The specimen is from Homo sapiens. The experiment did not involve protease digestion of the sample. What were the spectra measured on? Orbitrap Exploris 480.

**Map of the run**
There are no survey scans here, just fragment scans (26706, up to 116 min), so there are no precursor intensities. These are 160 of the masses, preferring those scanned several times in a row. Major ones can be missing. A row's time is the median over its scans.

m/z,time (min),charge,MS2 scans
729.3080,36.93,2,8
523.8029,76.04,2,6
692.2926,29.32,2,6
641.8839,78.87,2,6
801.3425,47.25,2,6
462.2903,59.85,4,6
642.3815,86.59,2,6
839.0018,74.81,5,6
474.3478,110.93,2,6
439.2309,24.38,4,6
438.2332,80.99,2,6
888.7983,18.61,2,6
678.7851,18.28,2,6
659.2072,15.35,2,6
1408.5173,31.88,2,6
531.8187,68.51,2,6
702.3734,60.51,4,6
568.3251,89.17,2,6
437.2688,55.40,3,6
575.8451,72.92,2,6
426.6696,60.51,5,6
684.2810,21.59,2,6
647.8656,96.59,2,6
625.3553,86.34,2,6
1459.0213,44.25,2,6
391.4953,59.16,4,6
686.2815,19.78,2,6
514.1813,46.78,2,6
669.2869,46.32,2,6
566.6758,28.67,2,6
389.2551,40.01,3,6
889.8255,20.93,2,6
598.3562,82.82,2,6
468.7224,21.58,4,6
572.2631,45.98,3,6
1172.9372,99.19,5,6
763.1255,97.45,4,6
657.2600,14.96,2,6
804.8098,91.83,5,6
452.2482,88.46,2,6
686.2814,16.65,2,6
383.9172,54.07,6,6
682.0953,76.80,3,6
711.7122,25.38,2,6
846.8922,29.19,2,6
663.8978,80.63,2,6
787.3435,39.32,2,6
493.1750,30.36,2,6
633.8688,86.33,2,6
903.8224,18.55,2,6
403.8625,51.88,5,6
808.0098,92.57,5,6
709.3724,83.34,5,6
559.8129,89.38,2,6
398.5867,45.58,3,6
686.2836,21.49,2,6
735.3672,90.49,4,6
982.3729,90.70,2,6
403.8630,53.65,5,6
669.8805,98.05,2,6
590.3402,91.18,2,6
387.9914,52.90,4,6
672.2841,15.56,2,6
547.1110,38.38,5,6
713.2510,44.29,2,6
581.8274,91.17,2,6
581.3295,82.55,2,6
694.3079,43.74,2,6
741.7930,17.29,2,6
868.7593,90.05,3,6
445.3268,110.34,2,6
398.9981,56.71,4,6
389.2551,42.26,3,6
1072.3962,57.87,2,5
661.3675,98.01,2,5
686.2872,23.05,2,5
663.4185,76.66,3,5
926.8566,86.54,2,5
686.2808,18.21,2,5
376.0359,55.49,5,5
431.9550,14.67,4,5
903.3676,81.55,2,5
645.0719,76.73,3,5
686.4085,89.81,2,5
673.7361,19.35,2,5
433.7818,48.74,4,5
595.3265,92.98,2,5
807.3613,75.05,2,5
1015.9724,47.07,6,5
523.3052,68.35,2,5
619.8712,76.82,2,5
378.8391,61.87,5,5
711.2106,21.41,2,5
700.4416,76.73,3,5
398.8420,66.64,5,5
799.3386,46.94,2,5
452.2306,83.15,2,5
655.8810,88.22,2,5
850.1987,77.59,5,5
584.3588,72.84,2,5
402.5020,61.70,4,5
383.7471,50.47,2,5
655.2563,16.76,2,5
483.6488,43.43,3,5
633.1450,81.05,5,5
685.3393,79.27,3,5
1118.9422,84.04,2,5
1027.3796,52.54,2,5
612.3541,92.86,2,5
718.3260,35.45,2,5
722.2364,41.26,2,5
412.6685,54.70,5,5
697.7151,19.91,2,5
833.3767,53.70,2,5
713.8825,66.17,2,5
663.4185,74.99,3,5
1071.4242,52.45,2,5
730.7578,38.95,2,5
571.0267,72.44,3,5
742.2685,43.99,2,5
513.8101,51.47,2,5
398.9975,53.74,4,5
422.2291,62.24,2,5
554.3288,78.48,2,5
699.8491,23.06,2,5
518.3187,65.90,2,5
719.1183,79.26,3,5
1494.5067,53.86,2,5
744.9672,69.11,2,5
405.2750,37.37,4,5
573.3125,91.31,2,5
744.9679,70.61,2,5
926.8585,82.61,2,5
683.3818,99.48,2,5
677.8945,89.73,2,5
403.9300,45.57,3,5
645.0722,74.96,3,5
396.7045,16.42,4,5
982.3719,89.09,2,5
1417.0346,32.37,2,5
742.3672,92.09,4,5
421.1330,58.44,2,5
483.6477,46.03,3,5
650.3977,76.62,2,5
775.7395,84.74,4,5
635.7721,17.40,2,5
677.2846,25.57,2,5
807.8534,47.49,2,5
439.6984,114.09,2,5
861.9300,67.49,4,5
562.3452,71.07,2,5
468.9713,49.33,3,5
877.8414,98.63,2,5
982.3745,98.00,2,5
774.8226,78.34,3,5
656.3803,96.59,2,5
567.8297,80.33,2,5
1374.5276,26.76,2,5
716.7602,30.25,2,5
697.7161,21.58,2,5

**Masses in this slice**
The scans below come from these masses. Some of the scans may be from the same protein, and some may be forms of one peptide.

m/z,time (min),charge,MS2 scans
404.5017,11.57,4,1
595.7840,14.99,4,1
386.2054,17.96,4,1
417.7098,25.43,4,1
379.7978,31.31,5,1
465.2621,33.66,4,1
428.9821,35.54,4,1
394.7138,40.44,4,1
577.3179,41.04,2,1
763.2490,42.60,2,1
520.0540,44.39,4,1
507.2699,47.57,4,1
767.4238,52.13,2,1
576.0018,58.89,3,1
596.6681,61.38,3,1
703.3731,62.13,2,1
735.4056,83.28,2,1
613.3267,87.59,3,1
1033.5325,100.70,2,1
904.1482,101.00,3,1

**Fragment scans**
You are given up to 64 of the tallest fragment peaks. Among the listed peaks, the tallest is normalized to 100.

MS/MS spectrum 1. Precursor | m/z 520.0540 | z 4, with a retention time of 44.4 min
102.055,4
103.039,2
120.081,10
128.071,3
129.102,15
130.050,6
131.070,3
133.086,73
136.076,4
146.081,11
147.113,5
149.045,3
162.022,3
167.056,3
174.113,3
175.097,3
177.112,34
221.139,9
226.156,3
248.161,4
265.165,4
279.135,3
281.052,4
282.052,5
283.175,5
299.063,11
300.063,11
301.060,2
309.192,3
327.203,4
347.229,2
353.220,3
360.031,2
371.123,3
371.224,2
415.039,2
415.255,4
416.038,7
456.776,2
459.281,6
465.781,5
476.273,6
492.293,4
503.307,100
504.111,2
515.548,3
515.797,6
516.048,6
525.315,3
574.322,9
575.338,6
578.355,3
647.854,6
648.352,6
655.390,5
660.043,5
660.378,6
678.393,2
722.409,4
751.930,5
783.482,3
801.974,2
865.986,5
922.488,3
Suggested sequence: VARLSQKFPKAEFVEVTK
Match confidence: 99%
Protein: Albumin (ALB, P02769, Bos taurus), a common contaminant
Annotated peaks:
147.113,y1
248.161,y2
347.229,y3
476.273,y4
575.338,y5
722.409,y6
922.488,y8
574.322,y10^2
647.854,y11^2
660.043,y17^3
655.390,b6
783.482,b7
465.781,b8^2
578.355,b10^2
678.393,b12^2
751.930,b13^2
865.986,b15^2
129.102,y1-H2O
456.776,b8-H2O^2
515.548,precursor-H2O^4
515.797,precursor-NH3^4
102.055,imm E
120.081,imm F
516.048,precursor-NH3^4+i
648.352,y11^2+i
660.378,y17^3+i

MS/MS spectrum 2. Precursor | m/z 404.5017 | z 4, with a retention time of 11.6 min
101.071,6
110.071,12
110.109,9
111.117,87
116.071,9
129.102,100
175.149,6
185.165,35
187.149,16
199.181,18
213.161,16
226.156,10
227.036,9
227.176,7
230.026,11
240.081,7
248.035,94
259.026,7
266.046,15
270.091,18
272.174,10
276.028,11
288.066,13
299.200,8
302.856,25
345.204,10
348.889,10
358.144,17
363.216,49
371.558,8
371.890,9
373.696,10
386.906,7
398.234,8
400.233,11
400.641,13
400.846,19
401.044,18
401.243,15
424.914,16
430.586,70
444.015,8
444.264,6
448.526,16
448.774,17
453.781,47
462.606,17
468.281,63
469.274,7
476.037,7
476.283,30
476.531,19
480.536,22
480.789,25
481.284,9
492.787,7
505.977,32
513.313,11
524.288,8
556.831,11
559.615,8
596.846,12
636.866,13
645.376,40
Suggested sequence: VLLPKKTESHHKAK-(-0.98)
Match confidence: 70%
Protein: Histone H2A type 1-D (H2AC7, P20671) (or a close relative), if the peptide is right
Annotated peaks:
596.846,y10^2
398.234,y10^3
645.376,y11^2
430.586,y11^3
468.281,y12^3
505.977,y13^3
213.161,b2
129.102,y1-NH3
524.288,y9-NH3^2
636.866,y11-NH3^2
185.165,a2
110.071,imm H

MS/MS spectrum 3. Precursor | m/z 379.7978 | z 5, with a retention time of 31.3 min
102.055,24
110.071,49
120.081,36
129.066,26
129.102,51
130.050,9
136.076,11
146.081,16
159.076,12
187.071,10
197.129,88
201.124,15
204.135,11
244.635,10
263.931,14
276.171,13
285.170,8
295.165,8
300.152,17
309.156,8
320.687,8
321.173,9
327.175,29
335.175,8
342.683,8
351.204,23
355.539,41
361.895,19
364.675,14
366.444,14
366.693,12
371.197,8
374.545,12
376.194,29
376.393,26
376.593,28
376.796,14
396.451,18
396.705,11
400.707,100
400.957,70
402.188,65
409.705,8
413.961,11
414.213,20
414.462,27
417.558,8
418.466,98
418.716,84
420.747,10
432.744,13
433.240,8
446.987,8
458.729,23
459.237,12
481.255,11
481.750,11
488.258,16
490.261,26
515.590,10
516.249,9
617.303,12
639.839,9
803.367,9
Suggested sequence: no peptide assigned

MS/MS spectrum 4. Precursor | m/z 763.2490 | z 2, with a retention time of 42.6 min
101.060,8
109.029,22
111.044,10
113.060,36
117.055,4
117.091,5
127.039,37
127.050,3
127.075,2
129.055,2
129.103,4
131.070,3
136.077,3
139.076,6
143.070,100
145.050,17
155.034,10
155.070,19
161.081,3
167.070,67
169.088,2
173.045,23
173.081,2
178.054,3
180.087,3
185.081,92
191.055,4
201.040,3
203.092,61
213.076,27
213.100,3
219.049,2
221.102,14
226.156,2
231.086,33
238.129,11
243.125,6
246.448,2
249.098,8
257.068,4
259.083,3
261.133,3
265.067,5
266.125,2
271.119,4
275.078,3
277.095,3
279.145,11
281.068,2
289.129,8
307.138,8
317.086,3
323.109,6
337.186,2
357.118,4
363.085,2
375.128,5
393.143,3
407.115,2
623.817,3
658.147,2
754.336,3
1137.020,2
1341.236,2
Suggested sequence: no peptide assigned

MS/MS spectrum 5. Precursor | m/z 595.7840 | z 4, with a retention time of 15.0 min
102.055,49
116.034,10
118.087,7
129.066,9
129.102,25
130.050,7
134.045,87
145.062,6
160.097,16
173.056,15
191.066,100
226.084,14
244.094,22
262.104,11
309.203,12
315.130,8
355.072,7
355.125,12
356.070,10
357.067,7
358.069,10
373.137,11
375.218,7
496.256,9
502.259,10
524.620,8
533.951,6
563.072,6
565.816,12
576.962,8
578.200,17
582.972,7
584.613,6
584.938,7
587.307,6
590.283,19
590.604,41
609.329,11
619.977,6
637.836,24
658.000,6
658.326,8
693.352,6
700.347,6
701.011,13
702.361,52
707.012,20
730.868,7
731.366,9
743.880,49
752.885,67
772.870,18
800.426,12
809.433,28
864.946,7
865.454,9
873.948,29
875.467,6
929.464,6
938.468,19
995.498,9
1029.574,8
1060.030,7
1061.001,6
Suggested sequence: KKASKTAENATSGETLEENEAGD
Match confidence: 99%
Protein: Proliferation-associated protein 2G4 (PA2G4, Q9UQ80)
Annotated peaks:
134.045,y1
191.066,y2
262.104,y3
129.102,b2^2
1029.574,b10
565.816,b11^2
609.329,b12^2
637.836,b13^2
702.361,b14^2
752.885,b15^2
502.259,b15^3
809.433,b16^2
873.948,b17^2
582.972,b17^3
938.468,b18^2
995.498,b19^2
1060.030,b20^2
707.012,b20^3
116.034,y1-H2O
173.056,y2-H2O
244.094,y3-H2O
373.137,y4-H2O
693.352,b14-H2O^2
743.880,b15-H2O^2
800.426,b16-H2O^2
864.946,b17-H2O^2
929.464,b18-H2O^2
129.066,int AG
145.062,int SG
315.130,int AEN
102.055,imm E
865.454,b17-H2O^2+i

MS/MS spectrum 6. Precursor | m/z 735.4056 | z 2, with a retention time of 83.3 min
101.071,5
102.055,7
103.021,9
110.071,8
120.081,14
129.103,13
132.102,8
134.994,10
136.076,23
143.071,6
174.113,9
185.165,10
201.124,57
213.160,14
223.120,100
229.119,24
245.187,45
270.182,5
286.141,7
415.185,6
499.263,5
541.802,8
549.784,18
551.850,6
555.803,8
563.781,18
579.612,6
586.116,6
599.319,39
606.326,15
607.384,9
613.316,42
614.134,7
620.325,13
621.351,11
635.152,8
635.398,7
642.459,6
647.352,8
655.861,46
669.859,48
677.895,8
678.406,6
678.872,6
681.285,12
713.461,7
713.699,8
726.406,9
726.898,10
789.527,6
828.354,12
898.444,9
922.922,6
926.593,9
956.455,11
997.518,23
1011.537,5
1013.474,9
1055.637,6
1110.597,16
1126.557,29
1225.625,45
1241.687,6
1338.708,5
Suggested sequence: DLGEEHFKGLVLI
Match confidence: 99%
Protein: Albumin (ALB, P02769, Bos taurus), a common contaminant
Annotated peaks:
132.102,y1
245.187,y2
642.459,y6
789.527,y7
926.593,y8
1055.637,y9
1241.687,y11
621.351,y11^2
677.895,y12^2
229.119,b2
286.141,b3
415.185,b4
681.285,b6
828.354,b7
956.455,b8
1013.474,b9
1126.557,b10
563.781,b10^2
1225.625,b11
613.316,b11^2
1338.708,b12
669.859,b12^2
201.124,a2
726.406,precursor-H2O^2
726.898,precursor-NH3^2
185.165,int LV-CO
213.160,int LV
270.182,int GLV
102.055,imm E
110.071,imm H
120.081,imm F

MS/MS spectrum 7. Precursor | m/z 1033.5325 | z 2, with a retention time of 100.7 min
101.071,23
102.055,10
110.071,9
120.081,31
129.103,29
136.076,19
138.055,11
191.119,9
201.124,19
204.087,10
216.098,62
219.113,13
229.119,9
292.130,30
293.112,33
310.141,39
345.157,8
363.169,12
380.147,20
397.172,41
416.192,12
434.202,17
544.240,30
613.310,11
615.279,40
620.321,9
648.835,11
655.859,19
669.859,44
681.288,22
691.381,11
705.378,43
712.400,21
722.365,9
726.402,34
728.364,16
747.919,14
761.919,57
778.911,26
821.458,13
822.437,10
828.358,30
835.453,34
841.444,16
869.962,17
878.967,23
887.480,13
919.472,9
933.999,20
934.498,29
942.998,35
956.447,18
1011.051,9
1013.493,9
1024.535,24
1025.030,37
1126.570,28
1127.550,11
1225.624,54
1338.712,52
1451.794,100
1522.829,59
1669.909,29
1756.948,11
Against scan 6, this peptide measures about 596.25 Da heavier. Shared peaks include scan 6's b2, b6, b7, b8, b11, b11^2, b12 and b12^2. Shifted by that mass, divided by the ion's charge: scan 6's y1 to 728.364 (y6 here), y2 to 841.444 (y7 here), y11^2 to 919.472 (y16^2 here).
Suggested sequence: DLGEEHFKGLVLIAFSQY
Match confidence: 95%
Protein: Albumin (ALB, P02769, Bos taurus), a common contaminant
Annotated peaks:
310.141,y2
397.172,y3
544.240,y4
615.279,y5
728.364,y6
841.444,y7
919.472,y16^2
229.119,b2
681.288,b6
828.358,b7
956.447,b8
1225.624,b11
613.310,b11^2
1338.712,b12
669.859,b12^2
1451.794,b13
726.402,b13^2
1522.829,b14
761.919,b14^2
1669.909,b15
835.453,b15^2
1756.948,b16
878.967,b16^2
942.998,b17^2
292.130,y2-H2O
293.112,y2-NH3
380.147,y3-NH3
869.962,b16-H2O^2
933.999,b17-H2O^2
934.498,b17-NH3^2
201.124,a2
1024.535,precursor-H2O^2
1025.030,precursor-NH3^2
191.119,int AF-CO
216.098,int SQ
219.113,int AF
345.157,int FSQ-H2O
363.169,int FSQ
434.202,int AFSQ
101.071,imm Q
102.055,imm E
110.071,imm H
120.081,imm F
136.076,imm Y

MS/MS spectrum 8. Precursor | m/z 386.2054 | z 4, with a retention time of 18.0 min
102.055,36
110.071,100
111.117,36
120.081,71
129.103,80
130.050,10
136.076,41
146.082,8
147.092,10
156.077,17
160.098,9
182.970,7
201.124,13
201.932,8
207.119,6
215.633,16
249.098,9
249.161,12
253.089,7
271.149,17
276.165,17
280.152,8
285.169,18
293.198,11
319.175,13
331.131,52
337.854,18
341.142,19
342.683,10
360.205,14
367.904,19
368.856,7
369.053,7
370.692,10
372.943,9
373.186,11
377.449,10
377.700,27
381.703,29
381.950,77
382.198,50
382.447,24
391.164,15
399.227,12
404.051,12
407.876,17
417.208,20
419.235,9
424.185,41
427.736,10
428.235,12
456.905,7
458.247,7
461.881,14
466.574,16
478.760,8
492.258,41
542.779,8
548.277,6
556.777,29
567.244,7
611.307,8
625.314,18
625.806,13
Suggested sequence: HRFKDLGEEHFK-(-0.98)
Match confidence: 99%
Protein: Albumin (ALB, P02769, Bos taurus), a common contaminant
Annotated peaks:
293.198,y2
215.633,y3^2
280.152,y4^2
373.186,y6^2
285.169,b4^2
342.683,b5^2
399.227,b6^2
427.736,b7^2
492.258,b8^2
556.777,b9^2
625.314,b10^2
417.208,b10^3
129.103,y1-NH3
207.119,y3-NH3^2
271.149,y4-H2O^2
542.779,y9-NH3^2
276.165,b4-H2O^2
381.703,precursor-H2O^4
381.950,precursor-NH3^4
102.055,imm E
110.071,imm H
120.081,imm F
382.198,precursor-NH3^4+i
382.447,precursor-NH3^4+2i

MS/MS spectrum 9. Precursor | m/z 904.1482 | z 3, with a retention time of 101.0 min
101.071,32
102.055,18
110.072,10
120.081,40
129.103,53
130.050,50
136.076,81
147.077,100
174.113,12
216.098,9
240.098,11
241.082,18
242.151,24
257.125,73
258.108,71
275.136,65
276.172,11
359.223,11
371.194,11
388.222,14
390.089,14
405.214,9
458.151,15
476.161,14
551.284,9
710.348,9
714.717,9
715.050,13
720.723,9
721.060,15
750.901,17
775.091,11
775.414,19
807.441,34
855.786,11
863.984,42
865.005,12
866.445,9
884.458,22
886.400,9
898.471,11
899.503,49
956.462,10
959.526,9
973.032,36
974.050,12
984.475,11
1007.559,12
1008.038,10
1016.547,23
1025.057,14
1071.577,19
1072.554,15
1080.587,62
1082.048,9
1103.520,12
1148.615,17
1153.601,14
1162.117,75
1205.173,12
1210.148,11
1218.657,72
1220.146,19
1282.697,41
Suggested sequence: FKDLGEEHFKGLVLIAFSQYLQQ
Match confidence: 99%
Protein: Albumin (ALB, P02769, Bos taurus), a common contaminant
Annotated peaks:
147.077,y1
275.136,y2
388.222,y3
551.284,y4
984.475,y8
276.172,b2
956.462,b8
1103.520,b9
750.901,b13^2
807.441,b14^2
863.984,b15^2
899.503,b16^2
973.032,b17^2
1016.547,b18^2
1080.587,b19^2
1162.117,b20^2
1218.657,b21^2
1282.697,b22^2
130.050,y1-NH3
257.125,y2-H2O
258.108,y2-NH3
371.194,y3-NH3
1007.559,b18-H2O^2
1008.038,b18-NH3^2
1071.577,b19-H2O^2
1153.601,b20-NH3^2
1210.148,b21-NH3^2
898.471,precursor-NH3^3
216.098,int SQ
242.151,int LQ
405.214,int QYL
101.071,imm Q
102.055,imm E
110.072,imm H
120.081,imm F
136.076,imm Y

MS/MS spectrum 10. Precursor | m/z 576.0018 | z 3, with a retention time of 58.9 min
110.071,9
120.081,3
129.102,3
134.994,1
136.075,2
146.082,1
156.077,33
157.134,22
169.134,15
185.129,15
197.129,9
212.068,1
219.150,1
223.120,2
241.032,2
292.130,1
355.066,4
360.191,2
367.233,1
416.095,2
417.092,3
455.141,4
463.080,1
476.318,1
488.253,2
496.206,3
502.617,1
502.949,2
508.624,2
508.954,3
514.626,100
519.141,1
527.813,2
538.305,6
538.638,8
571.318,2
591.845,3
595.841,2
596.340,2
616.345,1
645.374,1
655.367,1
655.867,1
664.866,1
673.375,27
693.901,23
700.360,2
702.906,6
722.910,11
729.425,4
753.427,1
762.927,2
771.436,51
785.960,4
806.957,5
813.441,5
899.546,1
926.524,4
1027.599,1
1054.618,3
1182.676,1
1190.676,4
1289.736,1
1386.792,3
Suggested sequence: LAPVYQKLLERMKH
Match confidence: 99%
Protein: Transforming growth factor-beta-induced protein ig-h3 (TGFBI, Q15582)
Annotated peaks:
156.077,y1
571.318,y4
700.360,y5
813.441,y6
926.524,y7
1054.618,y8
527.813,y8^2
1182.676,y9
591.845,y9^2
673.375,y10^2
722.910,y11^2
771.436,y12^2
514.626,y12^3
806.957,y13^2
538.305,y13^3
185.129,b2
785.960,b13^2
664.866,y10-NH3^2
762.927,y12-NH3^2
157.134,a2
169.134,int PV-CO
197.129,int PV
292.130,int YQ
360.191,int PVY
488.253,int PVYQ
616.345,int PVYQK
110.071,imm H
136.075,imm Y
538.638,y13^3+i

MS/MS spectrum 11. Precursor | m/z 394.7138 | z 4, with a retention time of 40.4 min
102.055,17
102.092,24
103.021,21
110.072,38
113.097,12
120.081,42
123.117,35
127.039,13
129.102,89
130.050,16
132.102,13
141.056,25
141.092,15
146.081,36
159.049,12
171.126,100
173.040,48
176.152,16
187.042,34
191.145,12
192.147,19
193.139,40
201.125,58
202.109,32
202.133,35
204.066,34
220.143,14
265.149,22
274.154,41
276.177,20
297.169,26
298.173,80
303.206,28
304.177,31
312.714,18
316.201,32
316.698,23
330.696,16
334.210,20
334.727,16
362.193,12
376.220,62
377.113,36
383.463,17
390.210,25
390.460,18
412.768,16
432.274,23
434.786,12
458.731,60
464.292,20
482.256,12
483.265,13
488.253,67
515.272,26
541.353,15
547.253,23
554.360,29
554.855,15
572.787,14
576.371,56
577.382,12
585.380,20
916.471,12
Suggested sequence: RFKDLGEEHFKGL
Match confidence: 99%
Protein: Albumin (ALB, P02769, Bos taurus), a common contaminant
Annotated peaks:
132.102,y1
464.292,y4
458.731,y8^2
515.272,y9^2
572.787,y10^2
304.177,b2
432.274,b3
274.154,b4^2
330.696,b5^2
488.253,b8^2
482.256,b12^3
265.149,b4-H2O^2
390.210,precursor-H2O^4
390.460,precursor-NH3^4
102.055,imm E
110.072,imm H
120.081,imm F

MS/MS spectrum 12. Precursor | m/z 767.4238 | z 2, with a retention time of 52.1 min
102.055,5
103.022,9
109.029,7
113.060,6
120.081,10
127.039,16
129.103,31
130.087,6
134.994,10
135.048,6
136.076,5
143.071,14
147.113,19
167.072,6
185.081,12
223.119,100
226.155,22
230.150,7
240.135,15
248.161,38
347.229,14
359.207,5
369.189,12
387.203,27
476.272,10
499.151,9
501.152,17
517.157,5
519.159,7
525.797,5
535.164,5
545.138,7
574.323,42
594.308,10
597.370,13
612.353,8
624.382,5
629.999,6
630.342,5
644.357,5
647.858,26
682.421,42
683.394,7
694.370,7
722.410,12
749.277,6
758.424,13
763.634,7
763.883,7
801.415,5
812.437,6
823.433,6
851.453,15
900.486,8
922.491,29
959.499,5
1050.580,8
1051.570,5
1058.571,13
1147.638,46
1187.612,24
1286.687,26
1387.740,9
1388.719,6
Compared with scan 1, this peptide measures about 543.35 Da lighter. Recurring here: scan 1's y1, y2, y3, y4, y6, y8, y10^2 and y11^2. Moved by the same mass, divided by the ion's charge: scan 1's b7 to 240.135 (b2 here), b15^2 to 594.308 (b10^2 here).
Suggested sequence: (-17.03)-QKFPKAEFVEVTK
Match confidence: 99%
Protein: Albumin (ALB, P02769, Bos taurus), a common contaminant
Annotated peaks:
147.113,y1
248.161,y2
347.229,y3
476.272,y4
722.410,y6
851.453,y7
922.491,y8
1050.580,y9
525.797,y9^2
1147.638,y10
574.323,y10^2
647.858,y11^2
240.135,b2
387.203,b3
612.353,b5
683.394,b6
812.437,b7
959.499,b8
1058.571,b9
1187.612,b10
594.308,b10^2
1286.687,b11
1387.740,b12
694.370,b12^2
129.103,y1-H2O
130.087,y1-NH3
230.150,y2-H2O
369.189,b3-H2O
359.207,a3
226.155,int PK
102.055,imm E
120.081,imm F

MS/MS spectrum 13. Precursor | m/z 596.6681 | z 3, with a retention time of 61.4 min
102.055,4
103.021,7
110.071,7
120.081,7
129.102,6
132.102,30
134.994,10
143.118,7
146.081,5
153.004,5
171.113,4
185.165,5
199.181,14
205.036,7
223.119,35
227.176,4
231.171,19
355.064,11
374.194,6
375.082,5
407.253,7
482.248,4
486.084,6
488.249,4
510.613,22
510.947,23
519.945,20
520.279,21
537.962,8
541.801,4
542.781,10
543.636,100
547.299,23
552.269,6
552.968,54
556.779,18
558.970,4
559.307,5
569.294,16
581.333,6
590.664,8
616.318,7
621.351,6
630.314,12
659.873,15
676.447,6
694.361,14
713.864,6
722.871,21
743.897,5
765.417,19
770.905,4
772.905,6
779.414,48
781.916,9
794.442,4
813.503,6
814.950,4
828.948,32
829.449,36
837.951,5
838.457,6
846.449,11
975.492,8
Against scan 11, the neutral mass is about 212.16 Da heavier. Recurring here: that scan's b8^2 and y1. Shifted by that mass, divided by the ion's charge: that scan's y4 to 676.447 (y6 here), y9^2 to 621.351 (y11^2 here).
Suggested sequence: RFKDLGEEHFKGLVL
Match confidence: 99%
Protein: Albumin (ALB, P02769, Bos taurus), a common contaminant
Annotated peaks:
132.102,y1
231.171,y2
676.447,y6
813.503,y7
407.253,y7^2
621.351,y11^2
547.299,b4
846.449,b7
975.492,b8
488.249,b8^2
556.779,b9^2
630.314,b10^2
694.361,b11^2
722.871,b12^2
779.414,b13^2
828.948,b14^2
713.864,b12-H2O^2
770.905,b13-NH3^2
590.664,precursor-H2O^3
102.055,imm E
110.071,imm H
120.081,imm F
829.449,b14^2+i

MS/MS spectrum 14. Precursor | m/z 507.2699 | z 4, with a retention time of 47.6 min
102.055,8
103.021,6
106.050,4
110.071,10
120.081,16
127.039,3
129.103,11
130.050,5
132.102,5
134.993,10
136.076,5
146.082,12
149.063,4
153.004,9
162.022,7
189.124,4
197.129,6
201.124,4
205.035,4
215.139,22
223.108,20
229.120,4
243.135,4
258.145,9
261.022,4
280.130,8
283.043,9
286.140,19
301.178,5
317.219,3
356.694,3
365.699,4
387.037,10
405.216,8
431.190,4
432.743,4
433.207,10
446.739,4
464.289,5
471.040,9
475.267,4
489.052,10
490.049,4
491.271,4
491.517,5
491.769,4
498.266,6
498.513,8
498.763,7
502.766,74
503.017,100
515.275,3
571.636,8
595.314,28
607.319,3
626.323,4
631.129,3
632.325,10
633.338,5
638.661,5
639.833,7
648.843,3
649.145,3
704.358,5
Against scan 11, this peptide measures about 450.22 Da heavier. Shared peaks include scan 11's y1, y4 and y9^2. Moved by the same mass, divided by the ion's charge: that scan's b12^3 to 632.325 (b16^3 here).
Suggested sequence: EIAHRFKDLGEEHFKGL
Match confidence: 99%
Protein: Albumin (ALB, P02769, Bos taurus), a common contaminant
Annotated peaks:
132.102,y1
189.124,y2
317.219,y3
464.289,y4
301.178,y5^2
201.124,y5^3
365.699,y6^2
515.275,y9^2
571.636,y14^3
595.314,y15^3
446.739,y15^4
243.135,b2
648.843,b11^2
632.325,b16^3
356.694,y6-H2O^2
432.743,b7-H2O^2
639.833,b11-H2O^2
704.358,b12-H2O^2
102.055,a1
215.139,a2
502.766,precursor-H2O^4
503.017,precursor-NH3^4
229.120,int DL
286.140,int DLG
110.071,imm H
120.081,imm F

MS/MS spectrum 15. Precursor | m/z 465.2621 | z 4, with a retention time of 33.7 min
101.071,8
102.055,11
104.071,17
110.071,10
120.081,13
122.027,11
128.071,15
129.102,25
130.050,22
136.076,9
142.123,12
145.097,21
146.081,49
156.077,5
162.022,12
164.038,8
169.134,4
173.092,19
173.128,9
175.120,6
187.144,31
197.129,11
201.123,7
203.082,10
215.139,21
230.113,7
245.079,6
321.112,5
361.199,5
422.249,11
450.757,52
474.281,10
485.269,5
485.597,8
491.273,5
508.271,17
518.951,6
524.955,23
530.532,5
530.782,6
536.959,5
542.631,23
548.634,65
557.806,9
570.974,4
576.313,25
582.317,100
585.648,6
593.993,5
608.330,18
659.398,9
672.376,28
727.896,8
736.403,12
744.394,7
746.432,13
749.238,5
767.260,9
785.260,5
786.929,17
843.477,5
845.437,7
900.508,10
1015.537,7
Suggested sequence: ITATQKTVDGPSGKLWR
Match confidence: 99%
Protein: Glyceraldehyde-3-phosphate dehydrogenase (GAPDH, P04406)
Annotated peaks:
175.120,y1
361.199,y2
474.281,y3
659.398,y5
746.432,y6
900.508,y8
450.757,y8^2
557.806,y10^2
608.330,y11^2
672.376,y12^2
736.403,y13^2
491.273,y13^3
786.929,y14^2
524.955,y14^3
548.634,y15^3
582.317,y16^3
215.139,b2
422.249,b8^2
1015.537,b10
508.271,b10^2
727.896,y13-NH3^2
197.129,b2-H2O
187.144,a2
145.097,int TA-CO
173.092,int TA
173.128,int TV-CO
201.123,int TV
230.113,int TQ
101.071,imm Q

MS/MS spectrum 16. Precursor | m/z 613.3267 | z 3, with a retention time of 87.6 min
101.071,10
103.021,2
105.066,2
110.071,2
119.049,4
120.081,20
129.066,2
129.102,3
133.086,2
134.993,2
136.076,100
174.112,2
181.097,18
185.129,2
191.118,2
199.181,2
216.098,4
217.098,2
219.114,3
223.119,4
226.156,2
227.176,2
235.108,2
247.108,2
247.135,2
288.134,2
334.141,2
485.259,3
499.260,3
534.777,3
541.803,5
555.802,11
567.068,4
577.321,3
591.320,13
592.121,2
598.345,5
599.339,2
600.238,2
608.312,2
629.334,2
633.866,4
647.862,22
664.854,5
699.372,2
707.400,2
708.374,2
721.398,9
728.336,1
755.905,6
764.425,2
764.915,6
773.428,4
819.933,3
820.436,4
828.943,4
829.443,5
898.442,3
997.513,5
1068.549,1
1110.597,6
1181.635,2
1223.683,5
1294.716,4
Relative to scan 7, the neutral mass is about 228.09 Da lighter. Moved by the same mass, divided by the ion's charge: scan 7's b11 to 997.513 (b9 here), b11^2 to 499.260 (b9^2 here), b12 to 1110.597 (b10 here), b12^2 to 555.802 (b10^2 here), b13 to 1223.683 (b11 here).
Suggested sequence: GEEHFKGLVLIAFSQY
Match confidence: 90%
Protein: Albumin (ALB, P02769, Bos taurus), a common contaminant
Annotated peaks:
600.238,b5
728.336,b6
898.442,b8
997.513,b9
499.260,b9^2
1110.597,b10
555.802,b10^2
1223.683,b11
1294.716,b12
647.862,b12^2
721.398,b13^2
764.915,b14^2
828.943,b15^2
755.905,b14-H2O^2
819.933,b15-H2O^2
820.436,b15-NH3^2
185.129,int IA
191.118,int AF-CO
199.181,int LI-CO
216.098,int SQ
217.098,int FS-H2O
219.114,int AF
227.176,int LI
235.108,int FS
101.071,imm Q
110.071,imm H
120.081,imm F
136.076,imm Y
829.443,b15^2+i

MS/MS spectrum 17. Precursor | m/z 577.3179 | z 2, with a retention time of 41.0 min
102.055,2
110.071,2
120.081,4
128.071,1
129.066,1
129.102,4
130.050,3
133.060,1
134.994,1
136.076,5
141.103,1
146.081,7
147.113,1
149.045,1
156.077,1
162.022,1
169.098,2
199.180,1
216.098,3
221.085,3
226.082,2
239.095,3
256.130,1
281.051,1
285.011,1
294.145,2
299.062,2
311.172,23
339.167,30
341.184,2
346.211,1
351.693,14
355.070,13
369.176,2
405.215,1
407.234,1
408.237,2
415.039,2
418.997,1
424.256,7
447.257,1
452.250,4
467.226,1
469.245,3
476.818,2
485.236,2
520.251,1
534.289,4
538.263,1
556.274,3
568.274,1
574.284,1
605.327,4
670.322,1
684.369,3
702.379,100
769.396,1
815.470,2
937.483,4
Suggested sequence: (-17.03)-QNIIPASTGAAK
Match confidence: 98%
Protein: Glyceraldehyde-3-phosphate dehydrogenase (GAPDH, P04406) (or a close relative)
Annotated peaks:
147.113,y1
346.211,y4
447.257,y5
534.289,y6
605.327,y7
702.379,y8
351.693,y8^2
815.470,y9
408.237,y9^2
226.082,b2
339.167,b3
452.250,b4
129.102,y1-H2O
684.369,y8-H2O
311.172,a3
424.256,a4
129.066,int GA
141.103,int PA-CO
169.098,int PA
256.130,int PAS
485.236,int PASTGA

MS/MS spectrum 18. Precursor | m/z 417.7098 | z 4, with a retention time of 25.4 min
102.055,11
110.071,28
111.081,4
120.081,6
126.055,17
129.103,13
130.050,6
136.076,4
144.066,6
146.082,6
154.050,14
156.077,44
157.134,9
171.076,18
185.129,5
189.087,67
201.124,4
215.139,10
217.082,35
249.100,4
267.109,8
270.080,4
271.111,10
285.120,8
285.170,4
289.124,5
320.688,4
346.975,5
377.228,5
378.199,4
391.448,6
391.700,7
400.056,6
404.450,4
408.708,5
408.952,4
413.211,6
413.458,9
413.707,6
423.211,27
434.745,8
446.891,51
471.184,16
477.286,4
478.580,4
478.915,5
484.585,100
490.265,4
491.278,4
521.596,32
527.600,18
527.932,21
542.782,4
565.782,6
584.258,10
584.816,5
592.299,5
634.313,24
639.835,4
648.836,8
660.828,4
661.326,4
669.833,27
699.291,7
Suggested sequence: SEIAHRFKDLGEEH
Match confidence: 99%
Protein: Albumin (ALB, P02769, Bos taurus), a common contaminant
Annotated peaks:
156.077,y1
285.120,y2
471.184,y4
699.291,y6
565.782,y9^2
634.313,y10^2
423.211,y10^3
669.833,y11^2
446.891,y11^3
484.585,y12^3
527.600,y13^3
217.082,b2
542.782,b9^2
267.109,y2-H2O
660.828,y11-H2O^2
189.087,a2
413.211,precursor-H2O^4
157.134,int IA-CO
185.129,int IA
102.055,imm E
110.071,imm H
120.081,imm F
413.458,precursor-H2O^4+i
413.707,precursor-H2O^4+2i
527.932,y13^3+i
661.326,y11-H2O^2+i

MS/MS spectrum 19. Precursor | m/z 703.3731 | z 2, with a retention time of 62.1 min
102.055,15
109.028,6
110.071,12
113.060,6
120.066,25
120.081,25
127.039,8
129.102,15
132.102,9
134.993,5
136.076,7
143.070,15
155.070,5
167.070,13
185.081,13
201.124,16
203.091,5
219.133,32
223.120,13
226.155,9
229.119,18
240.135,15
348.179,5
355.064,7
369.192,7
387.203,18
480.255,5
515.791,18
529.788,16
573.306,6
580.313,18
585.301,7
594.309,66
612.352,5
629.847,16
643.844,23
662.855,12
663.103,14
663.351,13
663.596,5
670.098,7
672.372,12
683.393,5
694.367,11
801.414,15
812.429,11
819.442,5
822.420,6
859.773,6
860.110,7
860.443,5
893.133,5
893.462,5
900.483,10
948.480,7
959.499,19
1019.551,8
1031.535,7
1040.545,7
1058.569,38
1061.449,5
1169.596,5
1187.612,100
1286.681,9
Compared with scan 12, this peptide measures about 128.10 Da lighter. Shared peaks include that scan's b3, b5, b6, b7, b8, b9, b10 and b11. Shifted by that mass: scan 12's y3 to 219.133 (y2 here), y4 to 348.179 (y3 here), y6 to 594.309 (y5 here), y10 to 1019.551 (y9 here).
Suggested sequence: (-17.03)-QKFPKAEFVEVT
Match confidence: 99%
Protein: Albumin (ALB, P02769, Bos taurus), a common contaminant
Annotated peaks:
120.066,y1
219.133,y2
348.179,y3
594.309,y5
1019.551,y9
240.135,b2
387.203,b3
612.352,b5
683.393,b6
812.429,b7
959.499,b8
480.255,b8^2
1058.569,b9
529.788,b9^2
1187.612,b10
1286.681,b11
643.844,b11^2
102.055,y1-H2O
201.124,y2-H2O
369.192,b3-H2O
1169.596,b10-H2O
585.301,b10-H2O^2
694.367,precursor-H2O^2
226.155,int PK
229.119,int VE
573.306,int PKAEF
672.372,int PKAEFV
120.081,imm F

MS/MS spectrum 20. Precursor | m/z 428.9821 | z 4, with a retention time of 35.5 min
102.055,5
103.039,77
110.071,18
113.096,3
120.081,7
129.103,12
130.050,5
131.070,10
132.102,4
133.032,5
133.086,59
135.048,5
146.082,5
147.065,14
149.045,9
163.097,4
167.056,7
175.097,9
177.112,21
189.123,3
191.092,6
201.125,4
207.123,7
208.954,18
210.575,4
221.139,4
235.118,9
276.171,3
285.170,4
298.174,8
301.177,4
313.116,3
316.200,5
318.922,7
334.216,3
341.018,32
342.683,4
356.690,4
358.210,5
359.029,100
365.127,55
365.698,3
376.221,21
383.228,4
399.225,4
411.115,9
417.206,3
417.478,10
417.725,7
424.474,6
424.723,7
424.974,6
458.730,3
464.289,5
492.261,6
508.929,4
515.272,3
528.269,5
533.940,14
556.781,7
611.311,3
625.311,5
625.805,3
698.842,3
Against scan 11, this peptide measures about 137.07 Da heavier. Shared peaks include that scan's y1, y4, y8^2 and y9^2. Moved by the same mass, divided by the ion's charge: that scan's b4^2 to 342.683 (b5^2 here), b5^2 to 399.225 (b6^2 here), b8^2 to 556.781 (b9^2 here).
Suggested sequence: HRFKDLGEEHFKGL
Match confidence: 90%
Protein: Albumin (ALB, P02769, Bos taurus), a common contaminant
Annotated peaks:
132.102,y1
189.123,y2
464.289,y4
301.177,y5^2
365.698,y6^2
458.730,y8^2
515.272,y9^2
318.922,y11^4
285.170,b4^2
342.683,b5^2
399.225,b6^2
492.261,b8^2
556.781,b9^2
625.311,b10^2
417.206,b10^3
698.842,b11^2
508.929,b12^3
356.690,y6-H2O^2
424.474,precursor-H2O^4
424.723,precursor-NH3^4
102.055,imm E
110.071,imm H
120.081,imm F
424.974,precursor-NH3^4+i

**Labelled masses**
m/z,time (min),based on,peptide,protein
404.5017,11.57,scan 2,VLLPKKTESHHKAK-(-0.98) (uncertain),"H2AC7 (or a close relative), if the peptide is right"
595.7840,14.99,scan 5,KKASKTAENATSGETLEENEAGD,PA2G4
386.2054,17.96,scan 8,HRFKDLGEEHFK-(-0.98),"ALB of Bos taurus, a contaminant"
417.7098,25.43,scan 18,SEIAHRFKDLGEEH,"ALB of Bos taurus, a contaminant"
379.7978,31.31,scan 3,no label,-
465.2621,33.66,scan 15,ITATQKTVDGPSGKLWR,GAPDH
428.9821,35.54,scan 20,HRFKDLGEEHFKGL,"ALB of Bos taurus, a contaminant"
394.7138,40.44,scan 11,RFKDLGEEHFKGL,"ALB of Bos taurus, a contaminant"
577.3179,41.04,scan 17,(-17.03)-QNIIPASTGAAK,GAPDH (or a close relative)
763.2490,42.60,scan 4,no label,-
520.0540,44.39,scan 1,VARLSQKFPKAEFVEVTK,"ALB of Bos taurus, a contaminant"
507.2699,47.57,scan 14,EIAHRFKDLGEEHFKGL,"ALB of Bos taurus, a contaminant"
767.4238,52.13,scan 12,(-17.03)-QKFPKAEFVEVTK,"ALB of Bos taurus, a contaminant"
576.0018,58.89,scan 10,LAPVYQKLLERMKH,TGFBI
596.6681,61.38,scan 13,RFKDLGEEHFKGLVL,"ALB of Bos taurus, a contaminant"
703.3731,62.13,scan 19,(-17.03)-QKFPKAEFVEVT,"ALB of Bos taurus, a contaminant"
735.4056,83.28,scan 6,DLGEEHFKGLVLI,"ALB of Bos taurus, a contaminant"
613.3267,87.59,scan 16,GEEHFKGLVLIAFSQY,"ALB of Bos taurus, a contaminant"
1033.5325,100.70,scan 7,DLGEEHFKGLVLIAFSQY,"ALB of Bos taurus, a contaminant"
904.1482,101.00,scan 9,FKDLGEEHFKGLVLIAFSQYLQQ,"ALB of Bos taurus, a contaminant"

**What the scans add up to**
- Scans 1, 6, 7, 8, 9, 11, 12, 13, 14, 16, 18, 19 and 20: 13 peptides of Albumin (ALB, P02769, Bos taurus), a common contaminant. These scans cover residues 29-57 and 239-256 of its 607 residues.
- Scans 15 and 17: 2 peptides of Glyceraldehyde-3-phosphate dehydrogenase (GAPDH, P04406). These scans cover residues 181-197 and 204-215 of its 335 residues. 1 of the peptides could also come from a close relative.